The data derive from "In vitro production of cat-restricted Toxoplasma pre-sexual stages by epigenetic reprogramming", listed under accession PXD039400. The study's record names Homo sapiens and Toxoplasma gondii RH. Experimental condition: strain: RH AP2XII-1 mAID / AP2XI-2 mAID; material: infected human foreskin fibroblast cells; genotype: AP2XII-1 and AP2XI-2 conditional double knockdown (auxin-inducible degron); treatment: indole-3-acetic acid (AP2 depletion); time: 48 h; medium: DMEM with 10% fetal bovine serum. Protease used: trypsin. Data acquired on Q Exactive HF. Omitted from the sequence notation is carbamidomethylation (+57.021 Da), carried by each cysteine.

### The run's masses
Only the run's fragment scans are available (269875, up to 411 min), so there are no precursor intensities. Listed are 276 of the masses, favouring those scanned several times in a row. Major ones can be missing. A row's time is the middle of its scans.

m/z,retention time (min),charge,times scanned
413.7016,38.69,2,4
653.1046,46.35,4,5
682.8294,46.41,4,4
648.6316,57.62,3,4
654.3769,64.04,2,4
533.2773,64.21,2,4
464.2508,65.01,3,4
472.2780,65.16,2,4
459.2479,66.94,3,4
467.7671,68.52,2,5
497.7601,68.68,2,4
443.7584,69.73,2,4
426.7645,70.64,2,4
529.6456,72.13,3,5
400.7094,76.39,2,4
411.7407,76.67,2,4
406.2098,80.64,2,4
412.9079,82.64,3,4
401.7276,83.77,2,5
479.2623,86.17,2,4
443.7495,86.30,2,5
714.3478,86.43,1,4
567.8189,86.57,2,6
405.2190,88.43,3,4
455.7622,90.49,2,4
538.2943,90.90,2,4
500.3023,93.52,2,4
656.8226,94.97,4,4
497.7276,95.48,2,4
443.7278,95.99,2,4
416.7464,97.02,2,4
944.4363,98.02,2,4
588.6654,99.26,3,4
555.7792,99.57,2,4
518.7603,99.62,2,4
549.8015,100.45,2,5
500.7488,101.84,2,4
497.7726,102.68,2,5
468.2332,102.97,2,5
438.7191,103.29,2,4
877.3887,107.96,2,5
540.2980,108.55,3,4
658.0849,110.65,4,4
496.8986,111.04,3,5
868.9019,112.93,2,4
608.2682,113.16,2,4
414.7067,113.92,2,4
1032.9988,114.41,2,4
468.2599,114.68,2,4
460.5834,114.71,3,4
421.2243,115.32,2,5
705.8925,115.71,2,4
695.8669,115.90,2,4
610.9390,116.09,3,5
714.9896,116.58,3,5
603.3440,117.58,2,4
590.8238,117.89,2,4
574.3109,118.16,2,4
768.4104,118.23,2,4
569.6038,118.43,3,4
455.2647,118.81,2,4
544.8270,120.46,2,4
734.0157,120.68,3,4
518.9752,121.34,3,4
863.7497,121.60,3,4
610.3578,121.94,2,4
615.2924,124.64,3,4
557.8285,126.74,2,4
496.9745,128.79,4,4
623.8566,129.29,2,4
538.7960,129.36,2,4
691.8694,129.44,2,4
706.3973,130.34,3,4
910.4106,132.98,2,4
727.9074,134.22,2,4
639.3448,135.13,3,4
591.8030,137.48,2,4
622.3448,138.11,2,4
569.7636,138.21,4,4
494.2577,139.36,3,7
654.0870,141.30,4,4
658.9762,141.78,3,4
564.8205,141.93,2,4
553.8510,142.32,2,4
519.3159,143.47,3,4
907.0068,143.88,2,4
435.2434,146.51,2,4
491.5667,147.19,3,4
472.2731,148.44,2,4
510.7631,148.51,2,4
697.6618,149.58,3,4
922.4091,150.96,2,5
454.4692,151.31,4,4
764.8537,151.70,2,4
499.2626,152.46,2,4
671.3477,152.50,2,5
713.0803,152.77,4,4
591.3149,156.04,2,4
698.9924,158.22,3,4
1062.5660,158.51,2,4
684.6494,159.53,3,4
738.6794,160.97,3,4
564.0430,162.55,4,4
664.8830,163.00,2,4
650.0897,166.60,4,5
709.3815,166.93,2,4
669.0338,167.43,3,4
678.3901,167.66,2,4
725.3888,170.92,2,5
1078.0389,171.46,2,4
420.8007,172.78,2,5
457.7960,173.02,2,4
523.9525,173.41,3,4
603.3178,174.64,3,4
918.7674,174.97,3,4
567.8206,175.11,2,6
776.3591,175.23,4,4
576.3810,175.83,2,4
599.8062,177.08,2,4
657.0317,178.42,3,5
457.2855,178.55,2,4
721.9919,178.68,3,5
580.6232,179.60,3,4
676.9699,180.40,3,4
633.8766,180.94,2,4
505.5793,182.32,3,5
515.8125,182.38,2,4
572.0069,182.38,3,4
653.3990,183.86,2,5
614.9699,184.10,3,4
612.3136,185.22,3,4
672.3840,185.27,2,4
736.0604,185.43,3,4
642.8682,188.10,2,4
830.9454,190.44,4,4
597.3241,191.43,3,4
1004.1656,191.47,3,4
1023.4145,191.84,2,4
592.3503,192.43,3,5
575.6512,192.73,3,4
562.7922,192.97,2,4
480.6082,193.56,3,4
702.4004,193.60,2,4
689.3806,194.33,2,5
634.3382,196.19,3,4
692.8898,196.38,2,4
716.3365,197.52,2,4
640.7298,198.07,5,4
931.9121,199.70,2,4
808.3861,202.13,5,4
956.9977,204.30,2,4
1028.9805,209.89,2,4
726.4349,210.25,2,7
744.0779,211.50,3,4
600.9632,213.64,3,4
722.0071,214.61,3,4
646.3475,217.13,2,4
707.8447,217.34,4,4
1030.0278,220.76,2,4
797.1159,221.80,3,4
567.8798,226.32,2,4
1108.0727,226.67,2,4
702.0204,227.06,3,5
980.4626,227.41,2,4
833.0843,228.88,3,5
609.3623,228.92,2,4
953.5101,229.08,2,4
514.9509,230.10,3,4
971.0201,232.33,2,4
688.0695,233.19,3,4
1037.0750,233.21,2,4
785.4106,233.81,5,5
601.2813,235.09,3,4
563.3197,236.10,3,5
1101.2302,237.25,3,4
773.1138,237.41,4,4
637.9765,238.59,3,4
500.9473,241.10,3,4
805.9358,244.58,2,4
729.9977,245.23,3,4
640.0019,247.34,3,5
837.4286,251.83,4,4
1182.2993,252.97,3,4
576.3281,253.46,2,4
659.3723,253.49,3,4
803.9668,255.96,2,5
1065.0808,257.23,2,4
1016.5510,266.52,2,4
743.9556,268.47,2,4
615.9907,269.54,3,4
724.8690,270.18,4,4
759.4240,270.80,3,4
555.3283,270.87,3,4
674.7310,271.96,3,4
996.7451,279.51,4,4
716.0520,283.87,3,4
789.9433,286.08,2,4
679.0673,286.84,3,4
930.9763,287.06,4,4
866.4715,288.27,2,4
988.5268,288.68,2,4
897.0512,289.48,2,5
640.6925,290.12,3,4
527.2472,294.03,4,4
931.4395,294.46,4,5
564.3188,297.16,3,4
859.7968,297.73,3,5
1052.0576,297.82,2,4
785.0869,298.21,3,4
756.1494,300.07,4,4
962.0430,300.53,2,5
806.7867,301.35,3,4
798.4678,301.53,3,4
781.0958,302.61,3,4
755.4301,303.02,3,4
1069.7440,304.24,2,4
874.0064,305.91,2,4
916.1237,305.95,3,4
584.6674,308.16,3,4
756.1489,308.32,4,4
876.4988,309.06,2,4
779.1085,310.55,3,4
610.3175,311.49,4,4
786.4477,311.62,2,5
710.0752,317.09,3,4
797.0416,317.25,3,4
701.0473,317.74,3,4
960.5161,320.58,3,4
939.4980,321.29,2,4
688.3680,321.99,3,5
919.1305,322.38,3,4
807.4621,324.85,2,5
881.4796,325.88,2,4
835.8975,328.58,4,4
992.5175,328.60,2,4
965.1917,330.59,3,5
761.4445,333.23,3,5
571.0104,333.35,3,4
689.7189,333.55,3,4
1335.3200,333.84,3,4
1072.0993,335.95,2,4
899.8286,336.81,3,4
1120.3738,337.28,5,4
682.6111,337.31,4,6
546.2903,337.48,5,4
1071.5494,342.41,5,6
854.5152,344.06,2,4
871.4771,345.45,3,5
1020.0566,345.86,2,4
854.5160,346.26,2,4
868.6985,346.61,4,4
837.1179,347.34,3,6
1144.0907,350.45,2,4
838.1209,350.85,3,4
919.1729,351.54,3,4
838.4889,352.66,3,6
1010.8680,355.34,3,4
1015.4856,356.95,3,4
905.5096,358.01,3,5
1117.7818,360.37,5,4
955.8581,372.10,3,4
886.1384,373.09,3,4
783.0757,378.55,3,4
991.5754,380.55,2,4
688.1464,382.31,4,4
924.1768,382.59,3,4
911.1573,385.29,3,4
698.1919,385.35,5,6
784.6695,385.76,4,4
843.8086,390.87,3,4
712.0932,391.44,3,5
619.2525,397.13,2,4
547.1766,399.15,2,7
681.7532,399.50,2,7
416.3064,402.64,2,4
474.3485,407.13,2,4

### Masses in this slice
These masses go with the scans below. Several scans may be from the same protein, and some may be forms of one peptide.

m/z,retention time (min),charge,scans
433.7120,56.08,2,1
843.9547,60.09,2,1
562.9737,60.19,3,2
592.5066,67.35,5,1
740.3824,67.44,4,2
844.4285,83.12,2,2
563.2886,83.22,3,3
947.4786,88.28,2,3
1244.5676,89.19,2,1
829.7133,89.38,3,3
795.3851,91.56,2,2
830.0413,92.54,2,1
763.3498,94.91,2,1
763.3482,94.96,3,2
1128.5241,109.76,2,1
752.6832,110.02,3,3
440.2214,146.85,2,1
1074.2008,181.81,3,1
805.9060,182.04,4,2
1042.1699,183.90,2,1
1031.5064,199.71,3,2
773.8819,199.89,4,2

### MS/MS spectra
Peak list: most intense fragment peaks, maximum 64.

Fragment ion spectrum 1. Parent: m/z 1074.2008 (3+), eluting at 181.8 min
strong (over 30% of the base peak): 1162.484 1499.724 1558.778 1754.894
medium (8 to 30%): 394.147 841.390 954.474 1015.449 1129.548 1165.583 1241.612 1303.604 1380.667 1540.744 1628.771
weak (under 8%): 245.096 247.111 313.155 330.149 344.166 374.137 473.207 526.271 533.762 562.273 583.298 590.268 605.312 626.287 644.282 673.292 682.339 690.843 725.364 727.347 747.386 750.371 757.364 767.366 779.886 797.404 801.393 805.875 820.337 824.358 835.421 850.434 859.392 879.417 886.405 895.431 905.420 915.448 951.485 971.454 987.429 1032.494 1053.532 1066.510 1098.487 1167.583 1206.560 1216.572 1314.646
Labelled peaks: 767.366 is y6 | 895.431 is y7 | 1032.494 is y8 | 1129.548 is y9 | 1216.572 is y10 | 1303.604 is y11 | 1499.724 is y13 | 750.371 is y13++ | 1628.771 is y14 | 850.434 is b7 | 951.485 is b8 | 1066.510 is b9 | 533.762 is b9++ | 1165.583 is b10 | 583.298 is b10++ | 1380.667 is b12 | 690.843 is b12++ | 747.386 is b13++ | 1015.449 is y8-NH3 | 805.875 is y14-H2O++ | 605.312 is b5-NH3 | 682.339 is b12-NH3++
Possible sequences: {"KHLDQEVTDVSQLVEPVSSPHQTEGWFK": 0.99}
Probable co-eluting peptide: HYNTQIEEM[Oxidation]PM[Oxidation]EVAEFF (2+, m/z 1073.96): 313.155 is y2 | 644.282 is b5 | 757.364 is b6 | 886.405 is b7 | 1162.484 is b9

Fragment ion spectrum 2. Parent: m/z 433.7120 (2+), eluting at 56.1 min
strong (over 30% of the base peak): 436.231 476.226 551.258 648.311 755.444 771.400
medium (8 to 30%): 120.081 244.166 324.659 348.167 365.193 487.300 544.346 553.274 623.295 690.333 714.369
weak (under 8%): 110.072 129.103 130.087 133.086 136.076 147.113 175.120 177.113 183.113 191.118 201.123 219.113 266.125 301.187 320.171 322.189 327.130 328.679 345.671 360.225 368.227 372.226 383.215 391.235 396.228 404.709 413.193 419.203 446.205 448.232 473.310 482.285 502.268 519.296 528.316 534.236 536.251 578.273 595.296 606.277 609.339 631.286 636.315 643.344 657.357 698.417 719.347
Labelled peaks: 175.120 is y1 | 322.189 is y2 | 436.231 is y3 | 551.258 is y4 | 648.311 is y5 | 324.659 is y5++ | 719.347 is y6 | 219.113 is b2 | 419.203 is y3-NH3 | 534.236 is y4-NH3 | 631.286 is y5-NH3 | 191.118 is a2 | 327.130 is PDN internal | 120.081 is immonium F
Possible sequences: {"FAPDNFR": 0.99}

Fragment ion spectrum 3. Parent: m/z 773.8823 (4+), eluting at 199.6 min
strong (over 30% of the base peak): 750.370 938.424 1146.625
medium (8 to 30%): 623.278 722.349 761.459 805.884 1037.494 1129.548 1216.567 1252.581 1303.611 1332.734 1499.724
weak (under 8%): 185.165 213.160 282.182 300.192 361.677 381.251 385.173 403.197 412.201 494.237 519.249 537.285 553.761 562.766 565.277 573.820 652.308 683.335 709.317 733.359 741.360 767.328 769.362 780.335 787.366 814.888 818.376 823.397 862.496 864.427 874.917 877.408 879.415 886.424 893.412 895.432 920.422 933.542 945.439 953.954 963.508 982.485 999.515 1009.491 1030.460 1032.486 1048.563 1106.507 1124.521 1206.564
Against scan 1, the neutral mass is about 128.08 Da lighter. Shared peaks include that scan's y7, y8, y9, y10, y11, y13 and y13++. Shifted by that mass, divided by the ion's charge: that scan's b7 to 722.349 (b6 here), b8 to 823.397 (b7 here), b9 to 938.424 (b8 here), b10 to 1037.494 (b9 here), b10++ to 519.249 (b9++ here).
Labelled peaks: 537.285 is y4 | 895.432 is y7 | 1032.486 is y8 | 1129.548 is y9 | 565.277 is y9++ | 1216.567 is y10 | 1303.611 is y11 | 652.308 is y11++ | 1499.724 is y13 | 750.370 is y13++ | 814.888 is y14++ | 864.427 is y15++ | 494.237 is b4 | 623.278 is b5 | 722.349 is b6 | 361.677 is b6++ | 823.397 is b7 | 412.201 is b7++ | 938.424 is b8 | 1037.494 is b9 | 519.249 is b9++ | 1124.521 is b10 | 562.766 is b10++ | 1252.581 is b11 | 683.335 is b12++ | 982.485 is b18++ | 733.359 is b20+++ | 741.360 is y13-H2O++ | 805.884 is y14-H2O++ | 403.197 is b7-H2O++ | 920.422 is b8-H2O | 1106.507 is b10-H2O | 553.761 is b10-H2O++ | 1009.491 is a9 | 185.165 is LV-CO internal | 213.160 is LV internal
Possible sequences: {"HLDQEVTDVSQLVEPVSSPHQTEGWFK": 0.99}

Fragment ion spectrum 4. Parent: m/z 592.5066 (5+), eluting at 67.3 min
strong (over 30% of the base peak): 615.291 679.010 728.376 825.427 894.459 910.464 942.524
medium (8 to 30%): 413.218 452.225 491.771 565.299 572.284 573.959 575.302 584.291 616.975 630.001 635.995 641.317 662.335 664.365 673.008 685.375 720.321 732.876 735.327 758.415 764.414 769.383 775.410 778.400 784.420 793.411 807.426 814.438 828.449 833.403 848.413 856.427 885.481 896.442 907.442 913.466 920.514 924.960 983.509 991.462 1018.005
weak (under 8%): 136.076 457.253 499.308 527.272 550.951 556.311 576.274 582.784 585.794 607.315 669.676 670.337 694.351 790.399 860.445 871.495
Labelled peaks: 452.225 is y3 | 615.291 is y4 | 728.376 is y5 | 825.427 is y6 | 413.218 is y6++ | 527.272 is y8++ | 572.284 is b10++ | 769.383 is b13++ | 550.951 is b14+++ | 635.995 is b17+++ | 1018.005 is b18++ | 679.010 is b18+++ | 913.466 is b8-H2O | 136.076 is immonium Y
Possible sequences: {"SVHSHNIRPDKHELPASEVPLYYNR": 0.90}

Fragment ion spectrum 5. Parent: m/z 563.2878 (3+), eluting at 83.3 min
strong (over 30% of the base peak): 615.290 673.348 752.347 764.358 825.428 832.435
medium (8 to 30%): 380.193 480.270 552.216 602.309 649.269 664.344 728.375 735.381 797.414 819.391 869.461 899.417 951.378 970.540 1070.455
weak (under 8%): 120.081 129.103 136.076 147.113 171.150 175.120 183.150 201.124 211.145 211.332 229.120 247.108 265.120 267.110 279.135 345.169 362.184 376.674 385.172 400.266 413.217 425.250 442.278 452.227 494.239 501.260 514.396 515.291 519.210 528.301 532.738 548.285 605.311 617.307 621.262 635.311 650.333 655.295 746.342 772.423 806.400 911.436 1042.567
Against scan 4, this peptide measures about 1270.66 Da lighter. Shared peaks include scan 4's y3, y4, y5, y6 and y6++.
Labelled peaks: 175.120 is y1 | 452.227 is y3 | 615.290 is y4 | 728.375 is y5 | 825.428 is y6 | 413.217 is y6++ | 267.110 is b2 | 380.193 is b3 | 548.285 is b5 | 635.311 is b6 | 764.358 is b7 | 362.184 is b3-H2O | 617.307 is b6-H2O | 746.342 is b7-H2O | 385.172 is PASE internal | 136.076 is immonium Y
Possible sequences: {"HELPASEVPLYYNR": 0.99}
Probable co-eluting peptide: VVDKDFDPVACGPIR (3+, m/z 563.29): 442.278 is y4 | 602.309 is y5 | 673.348 is y6 | 819.391 is b7

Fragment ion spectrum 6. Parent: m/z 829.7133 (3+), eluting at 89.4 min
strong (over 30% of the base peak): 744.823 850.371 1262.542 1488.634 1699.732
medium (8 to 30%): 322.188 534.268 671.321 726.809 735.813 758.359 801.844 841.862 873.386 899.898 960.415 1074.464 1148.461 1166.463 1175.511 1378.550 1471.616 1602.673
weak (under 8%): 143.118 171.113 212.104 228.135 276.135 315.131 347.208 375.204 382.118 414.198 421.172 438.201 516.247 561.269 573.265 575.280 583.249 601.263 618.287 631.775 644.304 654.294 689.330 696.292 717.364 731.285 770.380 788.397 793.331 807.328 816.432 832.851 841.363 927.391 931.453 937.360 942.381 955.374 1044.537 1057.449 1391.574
Labelled peaks: 322.188 is y2 | 534.268 is y4 | 671.321 is y5 | 758.359 is y6 | 873.386 is y7 | 960.415 is y8 | 1074.464 is y9 | 1175.511 is y10 | 1262.542 is y11 | 631.775 is y11++ | 1391.574 is y12 | 696.292 is y12++ | 1488.634 is y13 | 744.823 is y13++ | 1602.673 is y14 | 801.844 is y14++ | 1699.732 is y15 | 850.371 is y15++ | 899.898 is y16++ | 171.113 is b2 | 228.135 is b3 | 375.204 is b4 | 575.280 is b6 | 689.330 is b7 | 788.397 is b8 | 654.294 is y5-NH3 | 1471.616 is y13-NH3 | 735.813 is y13-H2O++ | 793.331 is y14-NH3++ | 841.363 is y15-H2O++ | 841.862 is y15-NH3++ | 770.380 is b8-H2O | 143.118 is a2 | 347.208 is a4 | 212.104 is PN internal | 276.135 is GFA internal | 315.131 is AEN internal | 414.198 is AENV internal | 438.201 is PNPE internal
Possible sequences: {"AVGFAENVPNPESTNSDSHPDFR": 0.99}

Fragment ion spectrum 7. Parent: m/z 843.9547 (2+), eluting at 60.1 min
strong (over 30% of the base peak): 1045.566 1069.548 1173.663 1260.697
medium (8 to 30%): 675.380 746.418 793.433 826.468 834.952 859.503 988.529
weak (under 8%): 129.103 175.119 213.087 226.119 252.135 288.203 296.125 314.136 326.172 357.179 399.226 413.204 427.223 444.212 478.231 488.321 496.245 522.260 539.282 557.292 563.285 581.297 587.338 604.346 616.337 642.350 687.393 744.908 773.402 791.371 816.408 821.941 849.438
Labelled peaks: 175.119 is y1 | 604.346 is y6 | 675.380 is y7 | 746.418 is y8 | 859.503 is y9 | 1045.566 is y11 | 1173.663 is y12 | 587.338 is y12++ | 1260.697 is y13 | 687.393 is y14++ | 744.908 is y15++ | 793.433 is y16++ | 314.136 is b3 | 427.223 is b4 | 642.350 is b6 | 296.125 is b3-H2O | 496.245 is b5-H2O | 399.226 is a4 | 834.952 is prec-H2O++ | 213.087 is PD internal | 326.172 is PDL internal | 413.204 is PDLS internal
Possible sequences: {"TPDLSKGELAAGATVTR": 0.99}

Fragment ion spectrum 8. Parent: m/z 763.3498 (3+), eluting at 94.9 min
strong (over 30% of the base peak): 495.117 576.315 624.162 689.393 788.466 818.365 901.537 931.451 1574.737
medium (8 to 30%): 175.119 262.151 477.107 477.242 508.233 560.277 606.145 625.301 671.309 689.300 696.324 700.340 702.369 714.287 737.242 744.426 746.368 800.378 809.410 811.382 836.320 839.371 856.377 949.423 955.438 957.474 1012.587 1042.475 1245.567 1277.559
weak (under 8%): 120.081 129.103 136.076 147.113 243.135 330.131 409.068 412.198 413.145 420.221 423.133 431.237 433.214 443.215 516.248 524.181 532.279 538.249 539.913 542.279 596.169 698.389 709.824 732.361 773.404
Labelled peaks: 175.119 is y1 | 431.237 is y3 | 560.277 is y4 | 818.365 is y6 | 931.451 is y7 | 1277.559 is y9 | 1574.737 is y12 | 949.423 is y15++ | 714.287 is b6 | 542.279 is y4-H2O | 671.309 is y5-H2O | 1042.475 is y8-NH3 | 856.377 is b14-NH3++ | 516.248 is PSLW[Dioxidation] internal | 120.081 is immonium F
Possible sequences: {"FDQADHPSLW[Dioxidation]QLEEEQQR": 0.40}

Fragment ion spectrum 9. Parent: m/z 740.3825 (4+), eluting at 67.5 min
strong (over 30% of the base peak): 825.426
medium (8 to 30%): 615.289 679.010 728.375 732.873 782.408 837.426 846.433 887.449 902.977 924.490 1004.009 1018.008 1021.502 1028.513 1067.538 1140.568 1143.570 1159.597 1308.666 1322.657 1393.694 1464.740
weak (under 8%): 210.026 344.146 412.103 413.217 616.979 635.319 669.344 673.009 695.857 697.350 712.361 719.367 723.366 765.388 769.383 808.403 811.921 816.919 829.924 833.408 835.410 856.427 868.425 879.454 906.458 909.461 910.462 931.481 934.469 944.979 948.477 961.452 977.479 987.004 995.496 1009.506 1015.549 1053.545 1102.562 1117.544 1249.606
Same neutral mass as scan 4, at another charge and at about the same time. The peaks in common include scan 4's b13++, b18++, b18+++, y4, y5, y6 and y6++.
Labelled peaks: 615.289 is y4 | 728.375 is y5 | 825.426 is y6 | 413.217 is y6++ | 924.490 is y7 | 1053.545 is y8 | 1140.568 is y9 | 1308.666 is y11 | 931.481 is b8 | 1143.570 is b10 | 769.383 is b13++ | 1018.008 is b18++ | 679.010 is b18+++ | 1067.538 is b19++ | 808.403 is y6-NH3 | 835.410 is y14-H2O++ | 695.857 is b12-H2O++ | 816.919 is b14-H2O++ | 944.979 is b17-NH3++ | 1009.506 is b18-NH3++
Possible sequences: {"SVHSHNIRPDKHELPASEVPLYYNR": 0.90}

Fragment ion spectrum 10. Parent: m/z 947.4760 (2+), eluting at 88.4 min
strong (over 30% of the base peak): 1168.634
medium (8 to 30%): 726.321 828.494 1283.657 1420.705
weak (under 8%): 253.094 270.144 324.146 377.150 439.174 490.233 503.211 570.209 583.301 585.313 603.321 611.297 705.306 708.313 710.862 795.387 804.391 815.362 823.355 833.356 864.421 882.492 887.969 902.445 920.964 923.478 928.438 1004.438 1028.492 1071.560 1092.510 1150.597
Labelled peaks: 828.494 is y8 | 1168.634 is y11 | 1283.657 is y12 | 1420.705 is y13 | 710.862 is y13++ | 611.297 is b5 | 726.321 is b6 | 795.387 is y14-NH3++ | 270.144 is b3-H2O | 708.313 is b6-H2O | 583.301 is a5 | 253.094 is HD internal | 324.146 is WH internal | 439.174 is WHD internal
Possible sequences: {"TSVWHDPNEPAIVSVSR": 0.90}

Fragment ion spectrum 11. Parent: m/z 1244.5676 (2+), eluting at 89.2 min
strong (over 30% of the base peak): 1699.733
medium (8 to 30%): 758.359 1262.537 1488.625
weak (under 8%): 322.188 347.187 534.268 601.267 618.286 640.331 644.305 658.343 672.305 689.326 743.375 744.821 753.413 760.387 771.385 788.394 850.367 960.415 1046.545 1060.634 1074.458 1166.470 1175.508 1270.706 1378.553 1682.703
Labelled peaks: 322.188 is y2 | 534.268 is y4 | 758.359 is y6 | 960.415 is y8 | 1074.458 is y9 | 1175.508 is y10 | 1262.537 is y11 | 1488.625 is y13 | 744.821 is y13++ | 1699.733 is y15 | 850.367 is y15++ | 689.326 is b7 | 788.394 is b8 | 1682.703 is y15-NH3 | 672.305 is b7-NH3
Possible sequences: {"AVGFAENVPNPESTNSDSHPDFR as its M+1 isotope": 0.90}

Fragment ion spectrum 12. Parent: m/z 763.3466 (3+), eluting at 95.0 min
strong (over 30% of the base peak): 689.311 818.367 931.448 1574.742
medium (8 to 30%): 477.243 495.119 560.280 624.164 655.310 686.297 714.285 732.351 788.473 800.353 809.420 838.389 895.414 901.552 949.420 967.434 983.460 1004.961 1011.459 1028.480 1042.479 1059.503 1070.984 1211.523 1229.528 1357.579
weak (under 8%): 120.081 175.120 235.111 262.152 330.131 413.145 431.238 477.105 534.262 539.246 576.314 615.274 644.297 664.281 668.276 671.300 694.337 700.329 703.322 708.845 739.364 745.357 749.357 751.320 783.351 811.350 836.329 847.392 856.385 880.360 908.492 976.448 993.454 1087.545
Labelled peaks: 175.120 is y1 | 431.238 is y3 | 560.280 is y4 | 689.311 is y5 | 818.367 is y6 | 931.448 is y7 | 1059.503 is y8 | 739.364 is y11++ | 1574.742 is y12 | 949.420 is y15++ | 1070.984 is y17++ | 714.285 is b6 | 811.350 is b7 | 1011.459 is b9 | 1229.528 is b10 | 615.274 is b10++ | 1357.579 is b11 | 800.353 is b13++ | 671.300 is y5-H2O | 1042.479 is y8-NH3 | 847.392 is y13-H2O++ | 1004.961 is y16-NH3++ | 880.360 is b8-H2O | 993.454 is b9-H2O | 1211.523 is b10-H2O | 235.111 is a2 | 983.460 is a9 | 120.081 is immonium F
Possible sequences: {"FDQADHPSLW[Dioxidation]QLEEEQQR": 0.90}

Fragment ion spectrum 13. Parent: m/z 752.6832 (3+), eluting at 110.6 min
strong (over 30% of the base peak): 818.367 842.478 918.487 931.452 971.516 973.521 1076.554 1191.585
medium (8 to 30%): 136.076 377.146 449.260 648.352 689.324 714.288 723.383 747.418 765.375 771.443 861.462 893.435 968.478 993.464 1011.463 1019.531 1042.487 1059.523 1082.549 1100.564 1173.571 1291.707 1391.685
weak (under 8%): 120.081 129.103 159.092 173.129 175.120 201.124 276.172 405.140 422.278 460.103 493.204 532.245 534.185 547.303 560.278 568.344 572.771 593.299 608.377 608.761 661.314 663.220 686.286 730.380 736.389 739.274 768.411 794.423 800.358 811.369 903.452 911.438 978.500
Against scan 12, the neutral mass is about 31.99 Da lighter. Recurring here: that scan's b6, b9, y1, y4, y5, y6 and y7.
Labelled peaks: 175.120 is y1 | 560.278 is y4 | 689.324 is y5 | 818.367 is y6 | 931.452 is y7 | 714.288 is b6 | 1011.463 is b9 | 800.358 is y6-H2O | 1042.487 is y8-NH3 | 120.081 is immonium F | 159.092 is immonium W
Possible sequences: {"FDQADHPSLWQLEEEQQR": 0.90}
Probable co-eluting peptide: ISLDGTGNVTCIVR (2+, m/z 752.90): 201.124 is b2 | 547.303 is y4 | 648.352 is y5 | 747.418 is y6 | 861.462 is y7 | 918.487 is y8 | 1019.531 is y9 | 1076.554 is y10 | 1191.585 is y11

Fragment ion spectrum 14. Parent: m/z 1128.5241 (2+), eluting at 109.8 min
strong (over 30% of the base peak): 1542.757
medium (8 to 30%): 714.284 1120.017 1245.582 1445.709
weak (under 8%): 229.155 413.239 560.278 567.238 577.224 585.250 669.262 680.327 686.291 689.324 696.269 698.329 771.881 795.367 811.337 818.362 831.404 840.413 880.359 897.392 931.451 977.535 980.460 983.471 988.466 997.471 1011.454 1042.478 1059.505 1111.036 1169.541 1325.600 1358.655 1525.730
Same neutral mass as scan 13, at another charge. Recurring here: that scan's b6, b9, y4, y5, y6 and y7.
Labelled peaks: 560.278 is y4 | 689.324 is y5 | 818.362 is y6 | 931.451 is y7 | 1059.505 is y8 | 1245.582 is y9 | 1358.655 is y10 | 1445.709 is y11 | 1542.757 is y12 | 771.881 is y12++ | 840.413 is y13++ | 997.471 is y16++ | 577.224 is b5 | 714.284 is b6 | 811.337 is b7 | 1011.454 is b9 | 1325.600 is b11 | 1042.478 is y8-NH3 | 1525.730 is y12-NH3 | 831.404 is y13-H2O++ | 988.466 is y16-H2O++ | 696.269 is b6-H2O | 880.359 is b8-H2O | 686.291 is a6 | 1120.017 is prec-NH3++
Possible sequences: {"FDQADHPSLWQLEEEQQR": 0.99}

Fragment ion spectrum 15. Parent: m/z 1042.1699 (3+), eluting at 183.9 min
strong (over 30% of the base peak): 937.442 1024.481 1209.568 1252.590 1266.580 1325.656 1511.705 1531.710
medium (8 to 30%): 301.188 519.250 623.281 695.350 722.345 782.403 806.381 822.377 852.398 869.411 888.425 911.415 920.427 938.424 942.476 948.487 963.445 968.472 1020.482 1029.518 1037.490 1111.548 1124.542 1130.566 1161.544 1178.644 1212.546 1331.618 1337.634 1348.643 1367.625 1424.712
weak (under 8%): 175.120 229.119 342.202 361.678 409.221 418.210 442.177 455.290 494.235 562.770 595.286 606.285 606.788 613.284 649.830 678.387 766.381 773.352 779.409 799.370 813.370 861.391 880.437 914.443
Labelled peaks: no assignments
Possible sequences: unknown

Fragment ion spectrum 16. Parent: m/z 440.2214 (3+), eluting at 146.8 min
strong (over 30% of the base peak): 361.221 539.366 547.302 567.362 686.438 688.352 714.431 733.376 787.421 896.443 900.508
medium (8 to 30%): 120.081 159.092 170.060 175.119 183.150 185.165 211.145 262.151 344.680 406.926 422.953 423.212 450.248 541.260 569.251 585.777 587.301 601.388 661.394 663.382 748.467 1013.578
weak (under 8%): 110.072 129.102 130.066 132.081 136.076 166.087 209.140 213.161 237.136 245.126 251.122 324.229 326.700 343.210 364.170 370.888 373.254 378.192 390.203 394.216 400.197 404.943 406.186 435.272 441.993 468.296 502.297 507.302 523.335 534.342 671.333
Labelled peaks: 175.119 is y1 | 262.151 is y2 | 361.221 is y3 | 547.302 is y4 | 733.376 is y5 | 896.443 is y6 | 378.192 is y8+++ | 423.212 is b3 | 245.126 is y2-NH3 | 343.210 is y3-H2O | 400.197 is VHY internal | 110.072 is immonium H | 136.076 is immonium Y | 159.092 is immonium W
Possible sequences: {"WVHYWWVSR": 0.99}

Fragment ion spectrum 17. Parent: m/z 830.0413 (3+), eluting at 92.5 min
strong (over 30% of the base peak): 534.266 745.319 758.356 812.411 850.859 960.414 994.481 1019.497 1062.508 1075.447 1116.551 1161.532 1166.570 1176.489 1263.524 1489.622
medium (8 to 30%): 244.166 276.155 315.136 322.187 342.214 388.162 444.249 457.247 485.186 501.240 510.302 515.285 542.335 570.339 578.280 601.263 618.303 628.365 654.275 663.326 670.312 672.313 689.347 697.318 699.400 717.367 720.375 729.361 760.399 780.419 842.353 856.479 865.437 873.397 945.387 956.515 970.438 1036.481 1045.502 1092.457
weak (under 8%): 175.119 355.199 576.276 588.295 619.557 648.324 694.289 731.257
Relative to scan 6, this peptide measures about 0.98 Da heavier. Recurring here: that scan's y2, y4, y6, y7 and y8. Shifted by that mass, divided by the ion's charge: scan 6's y9 to 1075.447, y10 to 1176.489, y11 to 1263.524, y13 to 1489.622, y13++ to 745.319.
Labelled peaks: 175.119 is y1 | 322.187 is y2 | 534.266 is y4 | 758.356 is y6 | 873.397 is y7 | 960.414 is y8 | 1075.447 is y9 | 1176.489 is y10 | 1263.524 is y11 | 1489.622 is y13 | 745.319 is y13++ | 850.859 is y15++ | 842.353 is y15-NH3++
Possible sequences: {"AVGFAENVPNPESTN[Deamidated]SDSHPDFR": 0.99}

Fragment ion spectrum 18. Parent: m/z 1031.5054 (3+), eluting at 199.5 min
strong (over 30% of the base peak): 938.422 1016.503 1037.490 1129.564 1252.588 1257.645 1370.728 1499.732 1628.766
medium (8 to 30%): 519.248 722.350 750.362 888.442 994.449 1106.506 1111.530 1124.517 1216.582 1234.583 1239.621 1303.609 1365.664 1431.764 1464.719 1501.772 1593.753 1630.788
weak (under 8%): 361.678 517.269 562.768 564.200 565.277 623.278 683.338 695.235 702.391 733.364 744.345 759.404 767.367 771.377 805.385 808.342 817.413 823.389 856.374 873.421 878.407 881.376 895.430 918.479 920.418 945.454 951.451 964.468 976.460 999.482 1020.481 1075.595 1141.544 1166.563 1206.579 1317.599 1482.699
The same neutral mass as scan 3, in a different charge state and at about the same time. Shared peaks include that scan's b12++, y7, y9, y9++, y10, y11, y13 and y13++.
Labelled peaks: 767.367 is y6 | 895.430 is y7 | 1129.564 is y9 | 565.277 is y9++ | 1216.582 is y10 | 1303.609 is y11 | 1499.732 is y13 | 750.362 is y13++ | 1628.766 is y14 | 623.278 is b5 | 722.350 is b6 | 361.678 is b6++ | 823.389 is b7 | 938.422 is b8 | 1037.490 is b9 | 519.248 is b9++ | 1124.517 is b10 | 562.768 is b10++ | 1252.588 is b11 | 1365.664 is b12 | 683.338 is b12++ | 1464.719 is b13 | 1593.753 is b14 | 878.407 is y7-NH3 | 1111.530 is y9-H2O | 1482.699 is y13-NH3 | 805.385 is b7-H2O | 920.418 is b8-H2O | 1020.481 is b9-NH3 | 1106.506 is b10-H2O | 1234.583 is b11-H2O
Possible sequences: {"HLDQEVTDVSQLVEPVSSPHQTEGWFK": 0.99}

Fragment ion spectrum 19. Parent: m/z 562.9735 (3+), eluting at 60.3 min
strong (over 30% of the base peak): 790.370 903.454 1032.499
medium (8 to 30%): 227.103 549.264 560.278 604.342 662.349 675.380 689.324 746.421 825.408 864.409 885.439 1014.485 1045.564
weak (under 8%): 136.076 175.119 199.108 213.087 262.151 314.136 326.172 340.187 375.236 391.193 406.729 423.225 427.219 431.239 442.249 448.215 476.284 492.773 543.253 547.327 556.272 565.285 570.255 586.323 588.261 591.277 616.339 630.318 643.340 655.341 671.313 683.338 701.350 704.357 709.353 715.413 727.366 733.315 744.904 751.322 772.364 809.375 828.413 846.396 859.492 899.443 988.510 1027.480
Same neutral mass as scan 7, at another charge and at about the same time. Recurring here: scan 7's b3, b4, y1, y6, y7, y8, y11 and y15++.
Labelled peaks: 175.119 is y1 | 375.236 is y3 | 476.284 is y4 | 547.327 is y5 | 604.342 is y6 | 675.380 is y7 | 746.421 is y8 | 1045.564 is y11 | 744.904 is y15++ | 199.108 is b2 | 314.136 is b3 | 427.219 is b4 | 828.413 is b8 | 326.172 is PDL internal
Possible sequences: {"TPDLSKGELAAGATVTR": 0.99}

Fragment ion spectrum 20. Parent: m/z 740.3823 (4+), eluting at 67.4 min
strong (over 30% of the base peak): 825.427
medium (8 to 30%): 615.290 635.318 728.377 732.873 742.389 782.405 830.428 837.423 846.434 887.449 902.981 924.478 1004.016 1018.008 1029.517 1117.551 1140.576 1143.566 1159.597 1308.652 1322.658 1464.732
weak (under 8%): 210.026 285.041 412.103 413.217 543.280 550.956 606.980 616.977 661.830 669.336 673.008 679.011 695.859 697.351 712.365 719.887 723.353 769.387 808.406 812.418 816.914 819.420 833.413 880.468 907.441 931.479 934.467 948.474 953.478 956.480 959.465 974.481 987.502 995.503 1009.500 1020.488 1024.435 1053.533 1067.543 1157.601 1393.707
Same precursor as scan 9 and at about the same time. Recurring here: scan 9's y4, y5, y6, y6++, y7, y8, y9 and y11.
Labelled peaks: 615.290 is y4 | 728.377 is y5 | 825.427 is y6 | 413.217 is y6++ | 924.478 is y7 | 1053.533 is y8 | 1140.576 is y9 | 1308.652 is y11 | 931.479 is b8 | 1143.566 is b10 | 769.387 is b13++ | 550.956 is b14+++ | 606.980 is b16+++ | 953.478 is b17++ | 1018.008 is b18++ | 679.011 is b18+++ | 1067.543 is b19++ | 808.406 is y6-NH3 | 695.859 is b12-H2O++ | 816.914 is b14-H2O++ | 1009.500 is b18-NH3++
Possible sequences: {"SVHSHNIRPDKHELPASEVPLYYNR": 0.90}

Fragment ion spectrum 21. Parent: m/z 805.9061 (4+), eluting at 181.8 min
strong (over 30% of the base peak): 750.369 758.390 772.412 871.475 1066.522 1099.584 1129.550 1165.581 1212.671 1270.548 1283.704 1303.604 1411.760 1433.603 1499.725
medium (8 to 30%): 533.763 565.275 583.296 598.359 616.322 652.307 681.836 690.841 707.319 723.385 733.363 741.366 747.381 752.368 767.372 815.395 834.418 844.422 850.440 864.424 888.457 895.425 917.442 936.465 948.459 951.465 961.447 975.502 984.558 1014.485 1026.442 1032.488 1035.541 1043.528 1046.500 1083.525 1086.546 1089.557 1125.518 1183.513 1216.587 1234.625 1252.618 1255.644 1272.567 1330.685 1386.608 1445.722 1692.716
The same neutral mass as scan 1, in a different charge state and at about the same time. Shared peaks include that scan's y6, y7, y8, y9, y10, y11, y13 and y13++.
Labelled peaks: 767.372 is y6 | 895.425 is y7 | 1032.488 is y8 | 1129.550 is y9 | 565.275 is y9++ | 1216.587 is y10 | 1303.604 is y11 | 652.307 is y11++ | 1499.725 is y13 | 750.369 is y13++ | 864.424 is y15++ | 850.440 is b7 | 1066.522 is b9 | 533.763 is b9++ | 1165.581 is b10 | 583.296 is b10++ | 1252.618 is b11 | 690.841 is b12++ | 747.381 is b13++ | 1014.485 is y8-H2O | 741.366 is y13-H2O++ | 733.363 is b6-H2O | 681.836 is b12-H2O++ | 1086.546 is b20-NH3++
Possible sequences: {"KHLDQEVTDVSQLVEPVSSPHQTEGWFK": 0.90}

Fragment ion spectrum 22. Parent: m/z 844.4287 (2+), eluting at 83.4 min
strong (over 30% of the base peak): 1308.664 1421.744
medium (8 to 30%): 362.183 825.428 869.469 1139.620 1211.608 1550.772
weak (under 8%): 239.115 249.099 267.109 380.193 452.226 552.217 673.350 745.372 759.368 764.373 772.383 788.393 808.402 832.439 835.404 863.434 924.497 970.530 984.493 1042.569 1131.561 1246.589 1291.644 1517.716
Same neutral mass as scan 5, in a different charge state and at about the same time. The peaks in common include that scan's b2, b3, y3 and y6.
Labelled peaks: 452.226 is y3 | 825.428 is y6 | 924.497 is y7 | 1211.608 is y10 | 1308.664 is y11 | 1421.744 is y12 | 267.109 is b2 | 380.193 is b3 | 863.434 is b8 | 808.402 is y6-NH3 | 1291.644 is y11-NH3 | 249.099 is b2-H2O | 362.183 is b3-H2O | 239.115 is a2
Possible sequences: {"HELPASEVPLYYNR": 0.99}
Probable co-eluting peptide: VVDKDFDPVACGPIR (2+, m/z 844.43): 673.350 is y6 | 869.469 is y8 | 984.493 is y9 | 1131.561 is y10 | 1246.589 is y11

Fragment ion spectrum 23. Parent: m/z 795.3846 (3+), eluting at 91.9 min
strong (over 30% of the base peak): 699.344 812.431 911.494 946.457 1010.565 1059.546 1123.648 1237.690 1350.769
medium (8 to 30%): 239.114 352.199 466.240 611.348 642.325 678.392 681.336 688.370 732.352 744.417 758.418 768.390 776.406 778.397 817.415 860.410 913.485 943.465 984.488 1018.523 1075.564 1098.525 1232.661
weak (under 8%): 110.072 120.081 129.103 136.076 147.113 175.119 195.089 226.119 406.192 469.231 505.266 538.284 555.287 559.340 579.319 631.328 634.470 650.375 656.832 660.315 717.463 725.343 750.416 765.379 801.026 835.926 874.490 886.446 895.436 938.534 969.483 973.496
Against scan 14, this peptide measures about 128.10 Da heavier. Moved by the same mass, divided by the ion's charge: that scan's y4 to 688.370 (y5 here), y5 to 817.415 (y6 here), y6 to 946.457 (y7 here), y7 to 1059.546 (y8 here), y12++ to 835.926 (y13++ here).
Labelled peaks: 147.113 is y1 | 559.340 is y4 | 688.370 is y5 | 817.415 is y6 | 946.457 is y7 | 1059.546 is y8 | 835.926 is y13++ | 129.103 is y1-H2O | 778.397 is y12-H2O++ | 895.436 is y14-H2O++ | 110.072 is immonium H | 120.081 is immonium F
Possible sequences: {"FDQADHPSLWQLEEEQQRK": 0.90}

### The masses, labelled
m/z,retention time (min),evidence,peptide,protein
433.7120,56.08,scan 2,FAPDNFR,Putative ubiquinol cytochrome c oxidoreductase (V4ZBR1)
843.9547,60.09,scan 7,TPDLSKGELAAGATVTR,Putative ubiquinol cytochrome c oxidoreductase (V4ZBR1)
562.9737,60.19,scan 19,TPDLSKGELAAGATVTR,Putative ubiquinol cytochrome c oxidoreductase (V4ZBR1)
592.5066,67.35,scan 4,SVHSHNIRPDKHELPASEVPLYYNR,Putative ubiquinol cytochrome c oxidoreductase (V4ZBR1)
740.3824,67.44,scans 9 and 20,SVHSHNIRPDKHELPASEVPLYYNR,Putative ubiquinol cytochrome c oxidoreductase (V4ZBR1)
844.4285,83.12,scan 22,HELPASEVPLYYNR,Putative ubiquinol cytochrome c oxidoreductase (V4ZBR1)
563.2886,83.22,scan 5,HELPASEVPLYYNR,Putative ubiquinol cytochrome c oxidoreductase (V4ZBR1)
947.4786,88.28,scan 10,TSVWHDPNEPAIVSVSR,Putative ubiquinol cytochrome c oxidoreductase (V4ZBR1)
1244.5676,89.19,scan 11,AVGFAENVPNPESTNSDSHPDFR as its M+1 isotope,Putative ubiquinol cytochrome c oxidoreductase (V4ZBR1)
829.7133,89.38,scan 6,AVGFAENVPNPESTNSDSHPDFR,Putative ubiquinol cytochrome c oxidoreductase (V4ZBR1)
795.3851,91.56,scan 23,FDQADHPSLWQLEEEQQRK,Putative ubiquinol cytochrome c oxidoreductase (V4ZBR1)
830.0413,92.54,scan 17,AVGFAENVPNPESTN[Deamidated]SDSHPDFR,Putative ubiquinol cytochrome c oxidoreductase (V4ZBR1)
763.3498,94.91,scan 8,FDQADHPSLW[Dioxidation]QLEEEQQR (only a guess),"Putative ubiquinol cytochrome c oxidoreductase (V4ZBR1), if the peptide is right"
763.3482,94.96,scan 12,FDQADHPSLW[Dioxidation]QLEEEQQR,Putative ubiquinol cytochrome c oxidoreductase (V4ZBR1)
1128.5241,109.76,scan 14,FDQADHPSLWQLEEEQQR,Putative ubiquinol cytochrome c oxidoreductase (V4ZBR1)
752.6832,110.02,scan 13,FDQADHPSLWQLEEEQQR,Putative ubiquinol cytochrome c oxidoreductase (V4ZBR1)
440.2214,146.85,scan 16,WVHYWWVSR,Putative ubiquinol cytochrome c oxidoreductase (V4ZBR1)
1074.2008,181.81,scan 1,KHLDQEVTDVSQLVEPVSSPHQTEGWFK,Putative ubiquinol cytochrome c oxidoreductase (V4ZBR1)
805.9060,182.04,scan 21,KHLDQEVTDVSQLVEPVSSPHQTEGWFK,Putative ubiquinol cytochrome c oxidoreductase (V4ZBR1)
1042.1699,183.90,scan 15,unlabelled,-
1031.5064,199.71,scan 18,HLDQEVTDVSQLVEPVSSPHQTEGWFK,Putative ubiquinol cytochrome c oxidoreductase (V4ZBR1)
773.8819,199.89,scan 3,HLDQEVTDVSQLVEPVSSPHQTEGWFK,Putative ubiquinol cytochrome c oxidoreductase (V4ZBR1)

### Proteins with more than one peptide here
- Scans 1, 2, 3, 4, 5, 6, 7, 9, 10, 11, 12, 13, 14, 16, 17, 18, 19, 20, 21, 22 and 23: 11 peptides of Putative ubiquinol cytochrome c oxidoreductase (BN1205_011400, V4ZBR1, Toxoplasma gondii). These scans cover residues 160-230, 248-311 and 348-356 of its 487 residues. Scan 8 may belong here too.